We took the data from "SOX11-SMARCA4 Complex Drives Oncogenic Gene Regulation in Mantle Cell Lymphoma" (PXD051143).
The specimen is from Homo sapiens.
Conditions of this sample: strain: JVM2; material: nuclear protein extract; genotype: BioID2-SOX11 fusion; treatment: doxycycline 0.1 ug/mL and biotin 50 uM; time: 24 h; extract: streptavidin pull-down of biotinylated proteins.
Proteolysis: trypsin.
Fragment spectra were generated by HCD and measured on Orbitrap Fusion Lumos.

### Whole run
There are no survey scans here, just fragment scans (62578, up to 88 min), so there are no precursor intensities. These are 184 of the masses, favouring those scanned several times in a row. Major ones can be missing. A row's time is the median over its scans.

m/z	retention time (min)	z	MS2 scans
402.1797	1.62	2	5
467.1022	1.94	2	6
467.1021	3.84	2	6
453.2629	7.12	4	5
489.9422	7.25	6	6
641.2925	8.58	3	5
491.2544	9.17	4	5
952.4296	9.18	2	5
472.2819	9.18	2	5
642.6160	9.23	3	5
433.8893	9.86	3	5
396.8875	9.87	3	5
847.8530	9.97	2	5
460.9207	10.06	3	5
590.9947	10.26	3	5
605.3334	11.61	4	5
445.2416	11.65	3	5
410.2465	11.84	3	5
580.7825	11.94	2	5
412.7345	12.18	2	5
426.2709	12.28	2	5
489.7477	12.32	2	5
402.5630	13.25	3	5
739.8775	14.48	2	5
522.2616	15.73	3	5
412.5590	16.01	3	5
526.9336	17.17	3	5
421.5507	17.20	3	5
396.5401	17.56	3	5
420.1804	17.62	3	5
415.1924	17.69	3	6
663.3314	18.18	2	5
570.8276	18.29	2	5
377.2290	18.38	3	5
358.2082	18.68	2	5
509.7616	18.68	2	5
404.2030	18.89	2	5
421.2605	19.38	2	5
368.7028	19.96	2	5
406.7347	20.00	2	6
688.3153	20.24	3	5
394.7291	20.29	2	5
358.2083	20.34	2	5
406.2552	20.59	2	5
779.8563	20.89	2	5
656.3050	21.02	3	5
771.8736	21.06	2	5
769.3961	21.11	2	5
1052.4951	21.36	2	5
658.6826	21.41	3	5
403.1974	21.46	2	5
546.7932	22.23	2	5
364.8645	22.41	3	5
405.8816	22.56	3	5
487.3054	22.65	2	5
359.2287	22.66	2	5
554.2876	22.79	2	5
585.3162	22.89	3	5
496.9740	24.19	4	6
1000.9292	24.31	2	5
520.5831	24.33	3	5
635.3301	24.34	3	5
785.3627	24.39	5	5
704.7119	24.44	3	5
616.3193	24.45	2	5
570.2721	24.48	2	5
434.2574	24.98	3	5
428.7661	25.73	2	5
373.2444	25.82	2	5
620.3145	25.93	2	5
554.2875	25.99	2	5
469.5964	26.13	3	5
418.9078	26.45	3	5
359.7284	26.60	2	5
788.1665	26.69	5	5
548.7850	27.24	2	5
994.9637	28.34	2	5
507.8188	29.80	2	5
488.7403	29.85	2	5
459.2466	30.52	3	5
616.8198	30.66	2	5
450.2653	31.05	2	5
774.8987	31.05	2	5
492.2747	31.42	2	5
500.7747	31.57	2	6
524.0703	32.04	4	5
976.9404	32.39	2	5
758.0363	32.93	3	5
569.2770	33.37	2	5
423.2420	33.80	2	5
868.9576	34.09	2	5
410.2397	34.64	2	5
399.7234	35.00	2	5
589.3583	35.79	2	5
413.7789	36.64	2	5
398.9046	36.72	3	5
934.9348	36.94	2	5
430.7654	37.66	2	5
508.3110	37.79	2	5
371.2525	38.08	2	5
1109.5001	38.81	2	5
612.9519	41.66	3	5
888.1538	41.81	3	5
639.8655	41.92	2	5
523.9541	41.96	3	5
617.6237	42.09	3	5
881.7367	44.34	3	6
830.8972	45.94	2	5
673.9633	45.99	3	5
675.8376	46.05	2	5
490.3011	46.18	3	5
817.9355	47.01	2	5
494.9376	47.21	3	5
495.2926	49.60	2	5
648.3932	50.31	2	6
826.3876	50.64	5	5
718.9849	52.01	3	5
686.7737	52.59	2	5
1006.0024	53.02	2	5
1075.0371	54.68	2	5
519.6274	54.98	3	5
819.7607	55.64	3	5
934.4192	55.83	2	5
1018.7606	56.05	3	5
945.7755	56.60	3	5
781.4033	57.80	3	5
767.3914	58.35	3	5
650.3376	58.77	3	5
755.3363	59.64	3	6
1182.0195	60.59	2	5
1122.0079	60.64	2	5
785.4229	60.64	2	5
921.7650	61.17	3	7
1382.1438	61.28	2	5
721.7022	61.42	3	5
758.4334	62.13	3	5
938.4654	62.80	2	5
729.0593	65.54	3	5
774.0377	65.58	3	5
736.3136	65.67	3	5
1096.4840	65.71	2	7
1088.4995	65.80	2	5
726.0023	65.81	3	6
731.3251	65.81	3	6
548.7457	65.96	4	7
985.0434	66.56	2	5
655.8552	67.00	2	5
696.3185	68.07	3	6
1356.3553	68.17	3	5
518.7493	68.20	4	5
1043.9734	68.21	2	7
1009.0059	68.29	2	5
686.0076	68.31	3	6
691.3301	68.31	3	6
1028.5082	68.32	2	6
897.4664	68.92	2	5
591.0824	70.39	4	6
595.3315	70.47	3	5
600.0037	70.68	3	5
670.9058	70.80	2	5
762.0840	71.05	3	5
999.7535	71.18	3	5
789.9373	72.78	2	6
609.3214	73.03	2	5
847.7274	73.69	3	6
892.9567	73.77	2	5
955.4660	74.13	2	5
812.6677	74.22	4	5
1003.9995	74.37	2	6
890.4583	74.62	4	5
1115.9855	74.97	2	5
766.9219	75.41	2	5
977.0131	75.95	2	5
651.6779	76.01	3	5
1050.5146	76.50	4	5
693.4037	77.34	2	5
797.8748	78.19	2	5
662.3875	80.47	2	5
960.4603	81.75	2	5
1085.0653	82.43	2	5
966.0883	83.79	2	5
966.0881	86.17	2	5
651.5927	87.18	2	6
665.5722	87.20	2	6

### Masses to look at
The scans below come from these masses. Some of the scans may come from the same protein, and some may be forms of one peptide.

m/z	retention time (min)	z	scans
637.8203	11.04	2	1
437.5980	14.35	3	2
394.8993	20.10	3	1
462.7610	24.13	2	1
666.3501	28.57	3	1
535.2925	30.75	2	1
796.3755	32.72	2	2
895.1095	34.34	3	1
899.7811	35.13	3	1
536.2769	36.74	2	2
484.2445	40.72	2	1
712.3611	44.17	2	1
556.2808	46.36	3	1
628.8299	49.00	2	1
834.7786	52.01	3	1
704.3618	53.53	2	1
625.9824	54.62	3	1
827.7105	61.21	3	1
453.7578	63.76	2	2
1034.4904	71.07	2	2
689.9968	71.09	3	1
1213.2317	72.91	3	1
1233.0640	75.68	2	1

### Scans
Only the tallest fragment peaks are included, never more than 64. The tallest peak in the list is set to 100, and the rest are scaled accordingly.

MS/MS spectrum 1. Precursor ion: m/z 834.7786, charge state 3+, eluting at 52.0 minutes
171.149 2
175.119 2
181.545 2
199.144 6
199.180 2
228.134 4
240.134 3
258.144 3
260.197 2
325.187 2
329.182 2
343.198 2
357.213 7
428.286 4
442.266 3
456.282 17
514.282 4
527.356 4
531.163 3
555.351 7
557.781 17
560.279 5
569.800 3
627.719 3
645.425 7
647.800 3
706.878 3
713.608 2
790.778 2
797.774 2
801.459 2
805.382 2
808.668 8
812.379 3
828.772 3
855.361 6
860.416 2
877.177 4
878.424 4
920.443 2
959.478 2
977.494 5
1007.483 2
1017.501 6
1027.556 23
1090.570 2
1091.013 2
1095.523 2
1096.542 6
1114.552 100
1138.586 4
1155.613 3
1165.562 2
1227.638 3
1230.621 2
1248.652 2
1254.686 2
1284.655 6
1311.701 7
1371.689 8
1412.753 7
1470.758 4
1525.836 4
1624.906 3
Labelled peaks: 260.197 y2 +LK; 801.459 y6; 1027.556 y8 +PE; 514.282 y8²⁺; 1155.613 y9 +Q; 1254.686 y10 +V; 1311.701 y11 +G; 1412.753 y12 +T; 706.878 y12²⁺; 1525.836 y13 +I; 1624.906 y14 +V; 258.144 b2 +EK; 878.424 b8; 977.494 b9 +V; 1090.570 b10 +I; 1248.652 b12 +TG; 1138.586 y9-NH3; 569.800 y9-NH3²⁺; 240.134 b2-H2O; 860.416 b8-H2O; 959.478 b9-H2O; 828.772 p-H2O³⁺; 325.187 VQP internal
What it could be: {"EKDSFTAVVITGVQPEHIQYLK": 0.90}
Another precursor seems to contribute: VVVSGLPPSGSWQDLK, 2+, precursor 834.95. Ions: 199.144 b2; 442.266 b5; 555.351 b6; 920.443 y8; 1017.501 y9; 1114.552 y10; 1227.638 y11; 1284.655 y12; 1371.689 y13; 1470.758 y14

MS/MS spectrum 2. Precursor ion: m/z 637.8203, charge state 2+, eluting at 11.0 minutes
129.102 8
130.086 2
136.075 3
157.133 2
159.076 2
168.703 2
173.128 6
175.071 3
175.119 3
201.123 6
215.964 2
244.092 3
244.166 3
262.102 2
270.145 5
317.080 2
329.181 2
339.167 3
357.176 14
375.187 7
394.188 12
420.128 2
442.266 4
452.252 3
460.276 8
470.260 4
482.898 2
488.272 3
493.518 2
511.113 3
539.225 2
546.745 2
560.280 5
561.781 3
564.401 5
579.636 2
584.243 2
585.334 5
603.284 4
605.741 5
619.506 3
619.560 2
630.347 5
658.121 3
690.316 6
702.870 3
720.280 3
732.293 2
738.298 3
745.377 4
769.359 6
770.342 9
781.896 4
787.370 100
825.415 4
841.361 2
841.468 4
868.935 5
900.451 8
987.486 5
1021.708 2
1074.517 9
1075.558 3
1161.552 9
Labelled peaks: 603.284 y6; 690.316 y7 +S; 787.370 y8 +P; 394.188 y8²⁺; 900.451 y9 +L; 987.486 y10 +S; 1074.517 y11 +S; 1161.552 y12 +S; 201.123 b2 +IS; 375.187 b4 +SS; 488.272 b5 +L; 129.102 y1-H2O; 130.086 y1-NH3; 769.359 y8-H2O; 770.342 y8-NH3; 270.145 b3-H2O; 357.176 b4-H2O; 470.260 b5-H2O; 825.415 b9-H2O; 173.128 a2; 460.276 a5; 175.071 SS internal; 244.092 SSS-H2O internal; 262.102 SSS internal; 584.243 PSGNNN internal
What it could be: {"ISSSLPSGNNNGK": 0.99}

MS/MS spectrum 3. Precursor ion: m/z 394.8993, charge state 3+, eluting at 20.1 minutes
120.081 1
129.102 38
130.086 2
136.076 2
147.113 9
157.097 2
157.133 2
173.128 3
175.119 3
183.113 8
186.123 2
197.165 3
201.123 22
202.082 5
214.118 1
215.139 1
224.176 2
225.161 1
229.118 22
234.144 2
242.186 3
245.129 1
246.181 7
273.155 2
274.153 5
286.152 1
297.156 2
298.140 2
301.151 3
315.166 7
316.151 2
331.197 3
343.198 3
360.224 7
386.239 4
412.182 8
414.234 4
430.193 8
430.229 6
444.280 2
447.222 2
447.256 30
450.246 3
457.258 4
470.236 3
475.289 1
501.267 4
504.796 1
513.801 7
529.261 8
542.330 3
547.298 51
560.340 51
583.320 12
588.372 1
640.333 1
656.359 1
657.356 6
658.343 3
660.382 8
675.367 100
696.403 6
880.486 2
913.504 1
Labelled peaks: 147.113 y1 +K; 234.144 y2 +S; 331.197 y3 +P; 444.280 y4 +L; 656.359 y6 +PD; 913.504 y8 +TR; 457.258 y8²⁺; 513.801 y9²⁺ +I; 157.097 b2 +GV; 130.086 y1-NH3; 504.796 y9-H2O²⁺; 129.102 a2; 242.186 a3
What it could be: {"GVITRPDLPSK": 0.90}

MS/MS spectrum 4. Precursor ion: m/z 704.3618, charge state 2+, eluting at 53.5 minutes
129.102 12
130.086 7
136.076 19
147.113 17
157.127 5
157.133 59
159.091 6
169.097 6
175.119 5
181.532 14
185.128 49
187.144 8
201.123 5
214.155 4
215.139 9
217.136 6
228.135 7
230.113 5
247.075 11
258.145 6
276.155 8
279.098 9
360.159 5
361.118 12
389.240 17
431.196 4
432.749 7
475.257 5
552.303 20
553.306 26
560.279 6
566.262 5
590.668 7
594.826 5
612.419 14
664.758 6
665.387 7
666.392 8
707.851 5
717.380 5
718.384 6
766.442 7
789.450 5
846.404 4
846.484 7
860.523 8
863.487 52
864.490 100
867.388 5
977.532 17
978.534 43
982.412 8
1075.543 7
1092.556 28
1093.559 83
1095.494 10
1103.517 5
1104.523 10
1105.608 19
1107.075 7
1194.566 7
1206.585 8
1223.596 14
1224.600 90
Labelled peaks: 147.113 y1 +K; 276.155 y2 +E; 389.240 y3 +L; 552.303 y4 +Y; 665.387 y5 +L; 766.442 y6 +T; 863.487 y7 +P; 977.532 y8 +N; 1092.556 y9 +D; 1223.596 y10 +M; 185.128 b2 +AL; 431.196 b4 +MD; 129.102 y1-H2O; 130.086 y1-NH3; 258.145 y2-H2O; 157.133 a2; 360.159 LMD internal; 361.118 MDN internal; 475.257 PTLY internal; 717.380 PTLYLE internal; 136.076 Y immonium
What it could be: {"ALMDNPTLYLEK": 0.99}

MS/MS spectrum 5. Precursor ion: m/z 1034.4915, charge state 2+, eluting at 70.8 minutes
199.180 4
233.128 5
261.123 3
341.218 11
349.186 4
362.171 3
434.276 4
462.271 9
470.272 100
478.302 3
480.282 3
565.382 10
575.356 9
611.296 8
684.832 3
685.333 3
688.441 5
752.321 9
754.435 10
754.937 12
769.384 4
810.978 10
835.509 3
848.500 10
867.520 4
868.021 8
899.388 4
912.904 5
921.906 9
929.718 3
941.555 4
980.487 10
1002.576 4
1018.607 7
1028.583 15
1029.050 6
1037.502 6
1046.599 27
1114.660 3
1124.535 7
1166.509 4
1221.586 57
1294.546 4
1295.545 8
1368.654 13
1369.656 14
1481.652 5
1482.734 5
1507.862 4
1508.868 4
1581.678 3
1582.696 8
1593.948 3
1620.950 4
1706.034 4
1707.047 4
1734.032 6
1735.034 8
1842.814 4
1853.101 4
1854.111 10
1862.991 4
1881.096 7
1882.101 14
Labelled peaks: 341.218 y3 +PPK; 1294.546 y10; 1581.678 y13 +TSV; 912.904 y15-NH3²⁺; 199.180 a2
What it could be: {"LIPYTSVEDFDWC(cam)TPPK": 0.60, "another sequence or form": 0.40}
Another precursor seems to contribute: VRPVLPGEPTPPPGLLLFPSGPGGPSDPPTR, 3+, precursor 1034.56. Ions: 470.272 y4; 565.382 b5; 769.384 y7; 848.500 b8; 1037.502 y11; 1046.599 b10; 1124.535 y12; 1221.586 y13; 1368.654 y14; 1507.862 b15; 1620.950 b16; 1734.032 b17; 1881.096 b18

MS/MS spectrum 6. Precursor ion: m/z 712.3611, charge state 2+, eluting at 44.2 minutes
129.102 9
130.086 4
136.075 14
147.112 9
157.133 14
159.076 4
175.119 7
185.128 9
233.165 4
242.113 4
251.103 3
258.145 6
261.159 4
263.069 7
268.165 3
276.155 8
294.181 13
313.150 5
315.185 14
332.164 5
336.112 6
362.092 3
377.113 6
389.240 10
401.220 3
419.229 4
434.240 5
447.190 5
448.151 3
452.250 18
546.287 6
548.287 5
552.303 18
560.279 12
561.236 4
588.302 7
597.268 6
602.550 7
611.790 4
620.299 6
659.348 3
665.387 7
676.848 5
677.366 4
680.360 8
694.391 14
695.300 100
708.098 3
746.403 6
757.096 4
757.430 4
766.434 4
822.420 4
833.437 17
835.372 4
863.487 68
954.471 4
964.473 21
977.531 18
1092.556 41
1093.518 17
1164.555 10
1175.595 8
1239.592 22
Against scan 4, the neutral mass is about 16.00 Da heavier. Shared peaks include scan 4's y2, y3, y4, y5, y6, y7, y8 and y9. Moved by the same mass: that scan's b4 to 447.190, y10 to 1239.592.
Labelled peaks: 147.112 y1 +K; 276.155 y2 +E; 389.240 y3 +L; 552.303 y4 +Y; 665.387 y5 +L; 766.434 y6 +T; 863.487 y7 +P; 977.531 y8 +N; 1092.556 y9 +D; 1239.592 y10 +M(ox); 620.299 y10²⁺; 676.848 y11²⁺ +L; 185.128 b2 +AL; 332.164 b3 +M(ox); 447.190 b4 +D; 561.236 b5 +N; 129.102 y1-H2O; 130.086 y1-NH3; 258.145 y2-H2O; 1175.595 y10-CH4SO; 588.302 y10-CH4SO²⁺; 611.790 y10-NH3²⁺; 268.165 b3-CH4SO; 157.133 a2; 680.360 p-CH4SO²⁺; 263.069 M(ox)D internal; 313.150 NPT internal; 377.113 M(ox)DN internal; 136.075 Y immonium
What it could be: {"ALM(ox)DNPTLYLEK": 0.99}
Another precursor seems to contribute: TGTAEMSSILEER, 2+, precursor 712.34. Ions: 159.076 b2; 175.119 y1; 546.287 y4; 746.403 y6; 833.437 y7; 964.473 y8; 1093.518 y9; 1164.555 y10

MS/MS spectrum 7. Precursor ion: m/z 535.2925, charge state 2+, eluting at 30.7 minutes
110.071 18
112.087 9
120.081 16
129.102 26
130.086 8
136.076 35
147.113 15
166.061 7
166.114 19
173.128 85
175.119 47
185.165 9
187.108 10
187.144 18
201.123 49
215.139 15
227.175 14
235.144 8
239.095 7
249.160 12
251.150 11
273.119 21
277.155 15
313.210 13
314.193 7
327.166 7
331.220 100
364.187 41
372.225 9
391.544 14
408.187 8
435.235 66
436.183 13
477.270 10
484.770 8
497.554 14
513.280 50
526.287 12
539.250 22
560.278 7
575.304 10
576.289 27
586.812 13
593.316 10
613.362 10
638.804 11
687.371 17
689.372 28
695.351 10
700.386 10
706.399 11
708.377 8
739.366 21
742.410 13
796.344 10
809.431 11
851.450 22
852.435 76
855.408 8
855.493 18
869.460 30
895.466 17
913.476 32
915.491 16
Labelled peaks: 175.119 y1 +R; 331.220 y2 +R; 593.316 y4 +FD; 706.399 y5 +L; 869.460 y6 +Y; 435.235 y6²⁺; 484.770 y7²⁺ +V; 201.123 b2 +TV; 364.187 b3 +Y; 477.270 b4 +L; 739.366 b6 +FD; 895.466 b7 +R; 313.210 y2-H2O; 314.193 y2-NH3; 575.304 y4-H2O; 576.289 y4-NH3; 689.372 y5-NH3; 851.450 y6-H2O; 852.435 y6-NH3; 173.128 a2; 526.287 p-H2O²⁺; 249.160 YL-CO internal; 277.155 YL internal; 539.250 YLFD internal; 112.087 R-NH3 immonium; 120.081 F immonium; 136.076 Y immonium
What it could be: {"TVYLFDRR": 0.99}
Another precursor seems to contribute: TLIEAGLPQK, 2+, precursor 535.32. Ions: 147.113 y1; 215.139 b2; 372.225 y3; 613.362 y6; 742.410 y7; 855.493 y8

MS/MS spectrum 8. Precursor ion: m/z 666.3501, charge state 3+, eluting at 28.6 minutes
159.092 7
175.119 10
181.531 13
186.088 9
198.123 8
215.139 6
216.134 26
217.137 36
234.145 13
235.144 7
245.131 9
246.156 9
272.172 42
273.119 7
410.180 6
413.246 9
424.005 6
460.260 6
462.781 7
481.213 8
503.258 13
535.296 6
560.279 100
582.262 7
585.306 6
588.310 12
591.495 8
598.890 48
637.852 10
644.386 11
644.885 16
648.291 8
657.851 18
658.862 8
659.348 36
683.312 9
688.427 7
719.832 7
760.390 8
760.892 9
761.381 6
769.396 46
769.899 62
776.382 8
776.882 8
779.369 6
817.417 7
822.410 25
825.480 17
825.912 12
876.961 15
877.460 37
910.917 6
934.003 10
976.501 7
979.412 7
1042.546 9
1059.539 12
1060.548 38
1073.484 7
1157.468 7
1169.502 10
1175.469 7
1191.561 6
Labelled peaks: 234.145 y2 +SK; 688.427 y6; 825.480 y7 +H; 413.246 y7²⁺; 462.781 y8²⁺ +V; 769.396 y14²⁺; 876.961 y16²⁺ +SK; 245.131 b2 +MI; 460.260 b4 +SK; 1073.484 b10; 719.832 b13²⁺ +VHE; 776.382 b14²⁺ +L; 825.912 b15²⁺ +V; 216.134 y2-H2O; 215.139 y4-NH3²⁺; 760.390 y14-H2O²⁺; 760.892 y14-NH3²⁺; 217.137 a2; 769.899 y14²⁺ isotope; 776.882 b14²⁺ isotope
What it could be: {"MISKPADSQDVHELVLSK": 0.99}

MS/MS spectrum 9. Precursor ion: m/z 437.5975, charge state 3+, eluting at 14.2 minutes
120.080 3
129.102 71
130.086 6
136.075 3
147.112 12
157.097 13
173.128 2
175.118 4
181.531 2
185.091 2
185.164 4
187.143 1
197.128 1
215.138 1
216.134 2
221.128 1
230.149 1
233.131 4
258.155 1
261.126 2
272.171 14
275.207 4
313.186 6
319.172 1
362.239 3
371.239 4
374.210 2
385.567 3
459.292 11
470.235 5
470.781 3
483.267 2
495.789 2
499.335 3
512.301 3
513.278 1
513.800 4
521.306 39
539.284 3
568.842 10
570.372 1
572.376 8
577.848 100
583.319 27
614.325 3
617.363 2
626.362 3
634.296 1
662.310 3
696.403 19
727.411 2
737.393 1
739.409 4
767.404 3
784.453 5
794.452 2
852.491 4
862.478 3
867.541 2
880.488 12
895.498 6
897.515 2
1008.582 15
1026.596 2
Against scan 3, the neutral mass is about 128.09 Da heavier. Shared peaks include that scan's b2 and y1. Shifted by that mass, divided by the ion's charge: that scan's y2 to 362.239 (y3 here), y3 to 459.292 (y4 here), y4 to 572.376 (y5 here), y6 to 784.453 (y7 here), y8²⁺ to 521.306 (y9²⁺ here).
Labelled peaks: 147.112 y1 +K; 275.207 y2 +K; 362.239 y3 +S; 459.292 y4 +P; 230.149 y4²⁺; 572.376 y5 +L; 784.453 y7 +PD; 470.781 y8²⁺ +R; 521.306 y9²⁺ +T; 577.848 y10²⁺ +I; 385.567 y10³⁺; 157.097 b2 +GV; 739.409 b7; 852.491 b8 +L; 130.086 y1-NH3; 512.301 y9-H2O²⁺; 568.842 y10-H2O²⁺; 129.102 a2; 185.091 PS internal; 187.143 IT-CO internal; 197.128 IT-H2O internal; 215.138 IT internal; 216.134 SK internal; 258.155 TR internal; 313.186 PSK internal; 371.239 ITR internal; 470.235 TRPD internal
What it could be: {"GVITRPDLPSKK": 0.99}

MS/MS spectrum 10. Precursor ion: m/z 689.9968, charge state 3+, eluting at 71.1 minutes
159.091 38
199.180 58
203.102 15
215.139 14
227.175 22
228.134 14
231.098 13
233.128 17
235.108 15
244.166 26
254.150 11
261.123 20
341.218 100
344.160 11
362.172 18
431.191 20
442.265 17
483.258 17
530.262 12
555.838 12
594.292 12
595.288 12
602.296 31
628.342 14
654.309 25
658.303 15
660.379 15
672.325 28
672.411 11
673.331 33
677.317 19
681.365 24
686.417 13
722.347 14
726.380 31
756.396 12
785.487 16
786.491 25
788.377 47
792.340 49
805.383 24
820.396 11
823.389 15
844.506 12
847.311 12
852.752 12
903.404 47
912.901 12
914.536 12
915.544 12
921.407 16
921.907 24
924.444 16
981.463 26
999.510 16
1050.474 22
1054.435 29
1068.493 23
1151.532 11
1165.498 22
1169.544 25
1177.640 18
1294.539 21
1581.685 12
Labelled peaks: 244.166 y2 +PK; 341.218 y3 +P; 442.265 y4 +T; 602.296 y5 +C(cam); 788.377 y6 +W; 903.404 y7 +D; 1050.474 y8 +F; 1165.498 y9 +D; 1294.539 y10 +E; 1581.685 y13 +TSV; 921.407 y15²⁺ +PY; 227.175 b2 +LI; 912.901 y15-NH3²⁺; 199.180 a2; 344.160 PYT-H2O internal; 362.172 PYT internal; 677.317 PYTSVE internal; 159.091 W immonium; 921.907 y15²⁺ isotope
What it could be: {"LIPYTSVEDFDWC(cam)TPPK": 0.99}

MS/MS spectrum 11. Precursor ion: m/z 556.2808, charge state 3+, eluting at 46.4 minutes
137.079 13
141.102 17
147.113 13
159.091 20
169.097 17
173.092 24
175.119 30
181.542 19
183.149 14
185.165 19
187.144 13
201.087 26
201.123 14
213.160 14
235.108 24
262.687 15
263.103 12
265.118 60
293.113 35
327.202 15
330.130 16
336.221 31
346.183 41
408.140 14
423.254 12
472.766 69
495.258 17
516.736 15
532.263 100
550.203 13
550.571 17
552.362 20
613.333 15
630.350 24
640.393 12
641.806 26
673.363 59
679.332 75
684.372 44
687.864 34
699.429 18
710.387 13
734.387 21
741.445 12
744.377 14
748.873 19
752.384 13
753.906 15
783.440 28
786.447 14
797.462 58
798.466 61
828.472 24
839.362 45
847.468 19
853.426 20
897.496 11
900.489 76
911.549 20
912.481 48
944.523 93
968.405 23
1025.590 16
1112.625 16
Labelled peaks: 175.119 y1 +R; 346.183 y3 +NG; 532.263 y4 +W; 679.332 y5 +F; 839.362 y6 +C(cam); 968.405 y7 +E; 552.362 b5; 699.429 b6 +F; 828.472 b7 +E; 169.097 b2-NH3; 159.091 W immonium
What it could be: {"GKRPIFEC(cam)FWNGR": 0.99}
Another precursor seems to contribute: AEEVATFFAK, 2+, precursor 556.78. Ions: 147.113 y1; 201.087 b2; 330.130 b3; 613.333 y5; 684.372 y6; 783.440 y7; 912.481 y8

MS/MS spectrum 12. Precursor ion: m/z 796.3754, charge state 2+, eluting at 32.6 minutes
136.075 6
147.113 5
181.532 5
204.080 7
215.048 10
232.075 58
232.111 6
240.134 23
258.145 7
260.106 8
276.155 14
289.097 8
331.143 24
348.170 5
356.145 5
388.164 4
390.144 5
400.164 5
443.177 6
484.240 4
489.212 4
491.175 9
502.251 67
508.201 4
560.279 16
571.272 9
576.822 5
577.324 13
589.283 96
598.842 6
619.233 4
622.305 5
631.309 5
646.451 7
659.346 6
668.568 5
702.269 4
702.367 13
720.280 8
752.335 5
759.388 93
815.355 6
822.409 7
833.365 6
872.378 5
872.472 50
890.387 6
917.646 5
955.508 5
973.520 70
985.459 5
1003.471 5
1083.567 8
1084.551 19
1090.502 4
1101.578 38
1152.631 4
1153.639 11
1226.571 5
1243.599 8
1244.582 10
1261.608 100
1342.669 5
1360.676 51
Labelled peaks: 147.113 y1 +K; 276.155 y2 +E; 502.251 y4 +PE; 589.283 y5 +S; 702.367 y6 +I; 759.388 y7 +G; 872.472 y8 +L; 973.520 y9 +T; 1101.578 y10 +Q; 1261.608 y11 +C(cam); 631.309 y11²⁺; 1360.676 y12 +V; 232.075 b2 +AC(cam); 331.143 b3 +V; 491.175 b4 +C(cam); 619.233 b5 +Q; 720.280 b6 +T; 833.365 b7 +L; 890.387 b8 +G; 1003.471 b9 +I; 1090.502 b10 +S; 258.145 y2-H2O; 484.240 y4-H2O; 571.272 y5-H2O; 955.508 y9-H2O; 1083.567 y10-H2O; 1084.551 y10-NH3; 1243.599 y11-H2O; 1244.582 y11-NH3; 622.305 y11-H2O²⁺; 1342.669 y12-H2O; 702.269 b6-H2O; 815.355 b7-H2O; 872.378 b8-H2O; 985.459 b9-H2O; 204.080 a2; 232.111 C(cam)V-CO internal; 260.106 C(cam)V internal; 289.097 C(cam)Q internal; 356.145 PEE internal; 388.164 VC(cam)Q internal; 390.144 C(cam)QT internal; 443.177 SPEE internal; 489.212 VC(cam)QT internal
What it could be: {"AC(cam)VC(cam)QTLGISPEEK": 0.99}

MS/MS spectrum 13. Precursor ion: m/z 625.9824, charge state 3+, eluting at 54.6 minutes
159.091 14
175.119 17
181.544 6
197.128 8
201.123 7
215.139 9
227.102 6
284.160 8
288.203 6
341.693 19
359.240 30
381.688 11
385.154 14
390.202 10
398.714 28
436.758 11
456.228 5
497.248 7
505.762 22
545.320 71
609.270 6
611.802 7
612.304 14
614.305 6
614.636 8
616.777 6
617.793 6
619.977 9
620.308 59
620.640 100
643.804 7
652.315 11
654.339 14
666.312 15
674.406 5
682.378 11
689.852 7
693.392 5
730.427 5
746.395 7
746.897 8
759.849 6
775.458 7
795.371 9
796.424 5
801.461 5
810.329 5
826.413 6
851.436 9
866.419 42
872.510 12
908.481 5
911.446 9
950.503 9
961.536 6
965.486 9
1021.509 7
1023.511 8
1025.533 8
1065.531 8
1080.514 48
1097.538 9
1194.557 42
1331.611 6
Labelled peaks: 175.119 y1 +R; 288.203 y2 +L; 359.240 y3 +A; 545.320 y4 +W; 682.378 y5 +H; 341.693 y5²⁺; 796.424 y6 +N; 398.714 y6²⁺; 911.446 y7 +D; 456.228 y7²⁺; 505.762 y8²⁺ +V; 611.802 y10²⁺ +PD; 689.852 y11²⁺ +R; 746.395 y12²⁺ +L; 826.413 y13²⁺ +C(cam); 385.154 b3 +(pyro)-QLC(cam); 654.339 b5 +LR; 866.419 b7 +PD; 965.486 b8 +V; 1080.514 b9 +D; 1194.557 b10 +N; 1331.611 b11 +H; 666.312 b11²⁺; 390.202 y6-NH3²⁺; 497.248 y8-NH3²⁺; 197.128 a2; 619.977 p-H2O³⁺; 620.308 p-NH3³⁺; 159.091 W immonium; 620.640 p-NH3³⁺ isotope; 746.897 y12²⁺ isotope
What it could be: {"(pyro)-QLC(cam)LRPDVDNHWALR": 0.99}

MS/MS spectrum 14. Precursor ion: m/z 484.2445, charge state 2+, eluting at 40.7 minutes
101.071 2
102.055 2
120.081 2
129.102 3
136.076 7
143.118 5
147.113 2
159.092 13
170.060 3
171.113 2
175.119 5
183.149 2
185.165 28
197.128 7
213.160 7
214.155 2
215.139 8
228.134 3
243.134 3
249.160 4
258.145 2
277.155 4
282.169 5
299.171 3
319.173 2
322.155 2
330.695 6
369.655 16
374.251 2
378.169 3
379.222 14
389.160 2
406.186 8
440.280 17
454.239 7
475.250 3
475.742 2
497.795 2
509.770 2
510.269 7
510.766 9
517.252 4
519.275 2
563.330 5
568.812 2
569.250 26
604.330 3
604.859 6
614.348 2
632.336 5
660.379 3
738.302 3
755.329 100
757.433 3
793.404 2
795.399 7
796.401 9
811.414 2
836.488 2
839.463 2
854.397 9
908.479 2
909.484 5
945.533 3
Labelled peaks: 175.119 y1 +R; 406.186 y3 +C(cam)A; 569.250 y4 +Y; 755.329 y5 +W; 378.169 y5²⁺; 854.397 y6 +V; 213.160 b2 +LV; 389.160 y3-NH3; 738.302 y5-NH3; 369.655 y5-NH3²⁺; 185.165 a2; 136.076 Y immonium; 159.092 W immonium
What it could be: {"LVWYC(cam)AR": 0.99}

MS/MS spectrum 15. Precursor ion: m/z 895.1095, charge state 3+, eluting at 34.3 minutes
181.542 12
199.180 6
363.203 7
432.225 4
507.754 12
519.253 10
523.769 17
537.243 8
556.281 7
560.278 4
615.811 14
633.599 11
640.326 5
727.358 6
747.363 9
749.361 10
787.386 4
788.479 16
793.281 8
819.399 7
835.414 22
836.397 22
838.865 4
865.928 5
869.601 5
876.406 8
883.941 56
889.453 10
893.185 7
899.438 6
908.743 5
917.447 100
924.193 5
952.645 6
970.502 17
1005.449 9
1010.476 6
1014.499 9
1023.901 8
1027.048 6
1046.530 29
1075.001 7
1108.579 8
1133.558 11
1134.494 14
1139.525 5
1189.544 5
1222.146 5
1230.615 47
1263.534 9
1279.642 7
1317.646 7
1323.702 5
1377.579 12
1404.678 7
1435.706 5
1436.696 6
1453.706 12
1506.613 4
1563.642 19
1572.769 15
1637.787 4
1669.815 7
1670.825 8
Labelled peaks: 749.361 y8; 836.397 y9 +S; 1046.530 y11 +PL; 523.769 y11²⁺; 1133.558 y12 +S; 1230.615 y13 +P; 615.811 y13²⁺; 1317.646 y14 +S; 1404.678 y15 +S; 1572.769 y17 +PA; 1669.815 y18 +P; 835.414 y18²⁺; 883.941 y19²⁺ +P; 537.243 b6; 917.447 b10; 1014.499 b11 +P; 507.754 b11²⁺; 556.281 b12²⁺ +P; 1279.642 b14 +PA; 640.326 b14²⁺; 1453.706 b16 +SS; 727.358 b16²⁺; 1637.787 b18 +PS; 819.399 b18²⁺; 899.438 b10-H2O; 1435.706 b16-H2O; 889.453 a10; 363.203 PPPA internal; 1670.825 y18 isotope
What it could be: {"GGPTSHPSPVPPPASSPSPLSGSALC(cam)GGK": 0.90}

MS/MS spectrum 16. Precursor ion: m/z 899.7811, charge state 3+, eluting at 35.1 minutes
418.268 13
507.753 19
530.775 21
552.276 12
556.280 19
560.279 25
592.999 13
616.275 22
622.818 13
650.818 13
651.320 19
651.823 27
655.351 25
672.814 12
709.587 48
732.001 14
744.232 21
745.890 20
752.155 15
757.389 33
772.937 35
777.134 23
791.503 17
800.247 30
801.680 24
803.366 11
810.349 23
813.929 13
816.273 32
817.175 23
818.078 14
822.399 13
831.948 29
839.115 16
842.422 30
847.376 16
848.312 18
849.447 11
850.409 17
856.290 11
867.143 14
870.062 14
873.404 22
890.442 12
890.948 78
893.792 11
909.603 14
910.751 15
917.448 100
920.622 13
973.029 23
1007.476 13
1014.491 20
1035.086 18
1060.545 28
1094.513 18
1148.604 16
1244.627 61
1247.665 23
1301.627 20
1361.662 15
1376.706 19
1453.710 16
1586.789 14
Labelled peaks: 850.409 y9; 1060.545 y11 +PL; 530.775 y11²⁺; 1244.627 y13 +PS; 622.818 y13²⁺; 1586.789 y17; 842.422 y18²⁺ +P; 890.948 y19²⁺ +P; 917.448 b10; 1014.491 b11 +P; 507.753 b11²⁺; 556.280 b12²⁺ +P; 1453.710 b16
What it could be: {"GGPTSHPSPVPPPASSPSPLSGSALC(pam)GGK": 0.35, "another sequence or form": 0.65}

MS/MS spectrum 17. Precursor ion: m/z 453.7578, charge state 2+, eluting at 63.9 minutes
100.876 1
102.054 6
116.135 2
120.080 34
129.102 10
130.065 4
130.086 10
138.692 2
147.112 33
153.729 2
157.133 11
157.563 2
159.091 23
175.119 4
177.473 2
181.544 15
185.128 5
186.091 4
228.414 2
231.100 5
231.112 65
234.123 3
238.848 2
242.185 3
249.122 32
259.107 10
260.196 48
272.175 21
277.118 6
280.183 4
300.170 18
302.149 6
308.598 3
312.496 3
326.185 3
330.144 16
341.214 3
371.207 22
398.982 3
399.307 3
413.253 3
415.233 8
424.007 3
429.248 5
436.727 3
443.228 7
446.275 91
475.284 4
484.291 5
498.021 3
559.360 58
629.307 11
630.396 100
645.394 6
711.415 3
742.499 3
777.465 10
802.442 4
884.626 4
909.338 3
Labelled peaks: 147.112 y1 +K; 260.196 y2 +L; 446.275 y3 +W; 559.360 y4 +L; 280.183 y4²⁺; 630.396 y5 +A; 777.465 y6 +F; 277.118 b2 +EF; 129.102 y1-H2O; 130.086 y1-NH3; 242.185 y2-H2O; 429.248 y3-NH3; 259.107 b2-H2O; 330.144 b3-H2O; 443.228 b4-H2O; 629.307 b5-H2O; 102.054 a1; 249.122 a2; 157.133 AL-CO internal; 185.128 AL internal; 272.175 LW-CO internal; 300.170 LW internal; 371.207 ALW internal; 413.253 LWL internal; 484.291 ALWL internal; 120.080 F immonium; 159.091 W immonium
What it could be: {"EFALWLK": 0.99}

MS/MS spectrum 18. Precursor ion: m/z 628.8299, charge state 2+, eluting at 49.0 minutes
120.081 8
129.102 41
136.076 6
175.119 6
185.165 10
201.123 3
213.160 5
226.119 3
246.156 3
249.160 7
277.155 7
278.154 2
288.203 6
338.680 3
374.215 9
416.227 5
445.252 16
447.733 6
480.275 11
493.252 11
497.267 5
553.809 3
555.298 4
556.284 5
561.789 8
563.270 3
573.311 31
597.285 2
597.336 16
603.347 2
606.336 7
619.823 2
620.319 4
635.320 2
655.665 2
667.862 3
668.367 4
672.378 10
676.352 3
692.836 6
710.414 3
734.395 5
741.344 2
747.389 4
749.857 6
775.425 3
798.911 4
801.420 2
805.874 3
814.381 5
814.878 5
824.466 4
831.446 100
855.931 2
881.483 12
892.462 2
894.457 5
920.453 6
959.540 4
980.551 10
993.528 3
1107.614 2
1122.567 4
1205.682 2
Labelled peaks: 175.119 y1 +R; 493.252 y4 +GFN; 606.336 y5 +L; 734.395 y6 +Q; 831.446 y7 +P; 416.227 y7²⁺; 959.540 y8 +K; 480.275 y8²⁺; 573.311 y9²⁺ +W; 747.389 b6-NH3; 619.823 p-H2O²⁺; 620.319 p-NH3²⁺; 226.119 PQ internal; 120.081 F immonium
What it could be: {"(pyro)-QWKPQLGFNR": 0.99}

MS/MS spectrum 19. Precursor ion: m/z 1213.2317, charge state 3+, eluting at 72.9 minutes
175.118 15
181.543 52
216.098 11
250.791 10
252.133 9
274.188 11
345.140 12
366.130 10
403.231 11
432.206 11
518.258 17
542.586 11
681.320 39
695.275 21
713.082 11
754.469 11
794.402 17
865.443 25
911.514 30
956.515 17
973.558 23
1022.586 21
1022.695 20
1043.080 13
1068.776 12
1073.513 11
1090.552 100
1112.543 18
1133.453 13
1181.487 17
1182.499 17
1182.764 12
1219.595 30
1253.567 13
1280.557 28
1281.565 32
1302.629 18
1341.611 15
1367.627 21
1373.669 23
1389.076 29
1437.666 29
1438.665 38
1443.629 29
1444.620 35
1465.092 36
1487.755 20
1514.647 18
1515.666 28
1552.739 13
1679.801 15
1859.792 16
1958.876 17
Labelled peaks: 175.118 y1 +R; 274.188 y2 +V; 403.231 y3 +E; 518.258 y4 +D; 681.320 y5 +Y; 794.402 y6 +L; 865.443 y7 +A; 1090.552 y9 +PQ; 1219.595 y10 +E; 1437.666 y12 +AM(ox); 1181.487 b10; 1280.557 b11 +V; 1443.629 b12 +Y; 1514.647 b13 +A; 1073.513 y9-NH3; 1302.629 y11-CH4SO; 1373.669 y12-CH4SO; 1438.665 y26-NH3²⁺; 216.098 TGG internal; 345.140 TGGE internal; 1182.499 b10 isotope; 1281.565 b11 isotope
What it could be: {"FFLYGDHDGEVYATGGEVQIAM(ox)EPQALYDEVR via the M+2 peak": 0.85, "another sequence or form": 0.15}

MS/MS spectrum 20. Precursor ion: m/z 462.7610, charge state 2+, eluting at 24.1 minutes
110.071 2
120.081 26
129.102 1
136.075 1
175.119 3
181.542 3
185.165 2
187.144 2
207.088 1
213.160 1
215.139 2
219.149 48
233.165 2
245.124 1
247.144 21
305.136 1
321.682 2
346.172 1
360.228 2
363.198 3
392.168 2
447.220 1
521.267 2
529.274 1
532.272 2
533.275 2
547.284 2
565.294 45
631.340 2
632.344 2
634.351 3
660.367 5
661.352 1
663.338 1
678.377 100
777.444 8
Labelled peaks: 175.119 y1 +R; 363.198 y3 +TS; 565.294 y5 +TT; 678.377 y6 +I; 777.444 y7 +V; 247.144 b2 +FV; 360.228 b3 +I; 245.124 y2-NH3; 346.172 y3-NH3; 447.220 y4-NH3; 547.284 y5-H2O; 660.367 y6-H2O; 661.352 y6-NH3; 219.149 a2; 185.165 VI-CO internal; 187.144 IT-CO internal; 213.160 VI internal; 215.139 IT internal; 120.081 F immonium
What it could be: {"FVITTTSR": 0.99}

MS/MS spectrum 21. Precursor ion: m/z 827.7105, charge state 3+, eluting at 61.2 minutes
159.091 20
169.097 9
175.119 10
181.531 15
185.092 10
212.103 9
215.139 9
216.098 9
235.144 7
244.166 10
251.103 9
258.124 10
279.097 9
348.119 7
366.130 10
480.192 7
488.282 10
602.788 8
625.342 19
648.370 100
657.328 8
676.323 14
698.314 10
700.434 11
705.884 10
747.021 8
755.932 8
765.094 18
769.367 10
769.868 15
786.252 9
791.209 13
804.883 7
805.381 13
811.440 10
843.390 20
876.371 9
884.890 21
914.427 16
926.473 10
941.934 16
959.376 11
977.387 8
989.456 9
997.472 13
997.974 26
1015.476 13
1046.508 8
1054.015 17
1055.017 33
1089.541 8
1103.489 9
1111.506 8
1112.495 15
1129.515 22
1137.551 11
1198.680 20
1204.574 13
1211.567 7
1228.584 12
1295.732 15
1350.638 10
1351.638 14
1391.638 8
Labelled peaks: 657.328 y5; 843.390 y7 +AD; 914.427 y8 +A; 1015.476 y9 +T; 1129.515 y10 +N; 1228.584 y11 +V; 1391.638 y12 +Y; 977.387 b8; 997.472 y9-H2O; 1111.506 y10-H2O; 1112.495 y10-NH3; 1211.567 y11-NH3; 989.456 y17-H2O²⁺; 959.376 b8-H2O; 215.139 a2
What it could be: {"EIQDDM(ox)QTLYVNTAADSFEFK": 0.90}
Another precursor seems to contribute: NPDLHEDNVTEQTHHIIIPSYAAWFDYNSVHAIER, 5+, precursor 827.20. Ions: 175.119 y1; 212.103 b2; 488.282 y4; 625.342 y5; 811.440 y7; 1350.638 y11

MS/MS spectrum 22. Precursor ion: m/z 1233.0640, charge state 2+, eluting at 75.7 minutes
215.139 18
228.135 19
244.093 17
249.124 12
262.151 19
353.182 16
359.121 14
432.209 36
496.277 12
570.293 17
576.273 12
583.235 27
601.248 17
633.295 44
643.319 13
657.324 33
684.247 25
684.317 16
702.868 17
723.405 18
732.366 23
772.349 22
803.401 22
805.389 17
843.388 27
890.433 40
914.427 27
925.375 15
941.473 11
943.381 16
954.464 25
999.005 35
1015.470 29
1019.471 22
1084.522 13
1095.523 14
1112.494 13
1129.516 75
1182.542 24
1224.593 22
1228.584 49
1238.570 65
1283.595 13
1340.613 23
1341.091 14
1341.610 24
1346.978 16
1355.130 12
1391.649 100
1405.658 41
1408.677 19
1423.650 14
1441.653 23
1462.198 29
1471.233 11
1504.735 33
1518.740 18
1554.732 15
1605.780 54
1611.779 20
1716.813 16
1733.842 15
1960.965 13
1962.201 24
Compared with scan 21, the neutral mass is about 16.00 Da lighter. The peaks in common include that scan's y5, y7, y8, y9, y10, y11 and y12.
Labelled peaks: 570.293 y4; 657.324 y5 +S; 772.349 y6 +D; 843.388 y7 +A; 914.427 y8 +A; 1015.470 y9 +T; 1129.516 y10 +N; 1228.584 y11 +V; 1391.649 y12 +Y; 1504.735 y13 +L; 1605.780 y14 +T; 803.401 y14²⁺; 1733.842 y15 +Q; 601.248 b5; 1112.494 y10-NH3; 1716.813 y15-NH3; 353.182 b3-H2O; 583.235 b5-H2O; 943.381 b8-H2O; 215.139 a2; 244.093 QD internal; 359.121 QDD internal
What it could be: {"EIQDDMQTLYVNTAADSFEFK": 0.99}

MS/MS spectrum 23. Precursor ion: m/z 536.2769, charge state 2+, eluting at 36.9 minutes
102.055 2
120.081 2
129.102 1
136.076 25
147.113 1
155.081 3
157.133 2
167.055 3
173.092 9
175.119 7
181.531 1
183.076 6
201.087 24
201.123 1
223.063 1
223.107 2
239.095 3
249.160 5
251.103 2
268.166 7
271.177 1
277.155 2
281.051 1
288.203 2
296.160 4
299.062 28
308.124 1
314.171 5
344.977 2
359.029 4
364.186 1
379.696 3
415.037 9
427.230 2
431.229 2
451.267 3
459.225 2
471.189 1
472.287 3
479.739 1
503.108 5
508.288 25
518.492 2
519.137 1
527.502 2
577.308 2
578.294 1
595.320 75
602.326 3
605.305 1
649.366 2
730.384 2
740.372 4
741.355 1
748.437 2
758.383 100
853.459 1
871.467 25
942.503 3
Labelled peaks: 175.119 y1 +R; 288.203 y2 +I; 451.267 y3 +Y; 508.288 y4 +G; 595.320 y5 +S; 758.383 y6 +Y; 379.696 y6²⁺; 871.467 y7 +I; 942.503 y8 +A; 201.087 b2 +EA; 314.171 b3 +I; 271.177 y2-NH3; 577.308 y5-H2O; 578.294 y5-NH3; 740.372 y6-H2O; 741.355 y6-NH3; 853.459 y7-H2O; 427.230 y7-H2O²⁺; 183.076 b2-H2O; 296.160 b3-H2O; 459.225 b4-H2O; 102.055 a1; 173.092 a2; 223.107 YS-CO internal; 249.160 IY-CO internal; 251.103 YS internal; 277.155 IY internal; 308.124 YSG internal; 364.186 IYS internal; 471.189 YSGY internal; 136.076 Y immonium
What it could be: {"EAIYSGYIR": 0.99}

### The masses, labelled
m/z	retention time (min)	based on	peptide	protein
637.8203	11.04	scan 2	ISSSLPSGNNNGK	INTS12
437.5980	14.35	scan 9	GVITRPDLPSKK	SMCHD1
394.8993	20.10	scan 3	GVITRPDLPSK	SMCHD1
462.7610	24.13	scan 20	FVITTTSR	SMCHD1
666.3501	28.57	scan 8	MISKPADSQDVHELVLSK	SMCHD1
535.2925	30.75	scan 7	TVYLFDRR	SMCHD1
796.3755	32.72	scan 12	AC(cam)VC(cam)QTLGISPEEK	SMCHD1
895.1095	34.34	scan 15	GGPTSHPSPVPPPASSPSPLSGSALC(cam)GGK	TAF6
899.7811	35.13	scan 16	GGPTSHPSPVPPPASSPSPLSGSALC(pam)GGK (only a guess)	TAF6, if the peptide is right
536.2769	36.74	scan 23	EAIYSGYIR	SMCHD1
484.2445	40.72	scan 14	LVWYC(cam)AR	INTS12
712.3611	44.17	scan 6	ALM(ox)DNPTLYLEK	TAF6
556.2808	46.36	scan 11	GKRPIFEC(cam)FWNGR	SMCHD1
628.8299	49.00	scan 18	(pyro)-QWKPQLGFNR	XRN2
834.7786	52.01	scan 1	EKDSFTAVVITGVQPEHIQYLK	SMCHD1
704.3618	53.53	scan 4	ALMDNPTLYLEK	TAF6
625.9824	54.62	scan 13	(pyro)-QLC(cam)LRPDVDNHWALR	TAF6
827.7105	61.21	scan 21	EIQDDM(ox)QTLYVNTAADSFEFK	SMCHD1
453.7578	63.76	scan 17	EFALWLK	SMCHD1
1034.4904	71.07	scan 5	LIPYTSVEDFDWC(cam)TPPK (uncertain)	SMCHD1, if the peptide is right
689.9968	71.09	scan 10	LIPYTSVEDFDWC(cam)TPPK	SMCHD1
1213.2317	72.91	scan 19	FFLYGDHDGEVYATGGEVQIAM(ox)EPQALYDEVR via the M+2 peak	SMCHD1
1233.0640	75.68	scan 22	EIQDDMQTLYVNTAADSFEFK	SMCHD1

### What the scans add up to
- Scans 1, 3, 7, 8, 9, 10, 11, 12, 17, 19, 20, 21, 22 and 23: 13 peptides of Structural maintenance of chromosomes flexible hinge domain-containing protein 1 (SMCHD1, A6NHR9). These scans cover residues 27-34, 58-79, 252-269, 280-288, 315-336, 394-414, 467-496, 558-564, 581-592 and 631-662 of its 2005 residues. Scan 5 may belong here too.
- Scans 2 and 14: 2 peptides of Integrator complex subunit 12 (INTS12, Q96CB8). These scans cover residues 73-85 and 205-211 of its 462 residues.
- Scans 4, 6, 13 and 15: 3 peptides of Transcription initiation factor TFIID subunit 6 (TAF6, P49848). These scans cover residues 288-299, 316-330 and 619-647 of its 677 residues. Scan 16 may belong here too.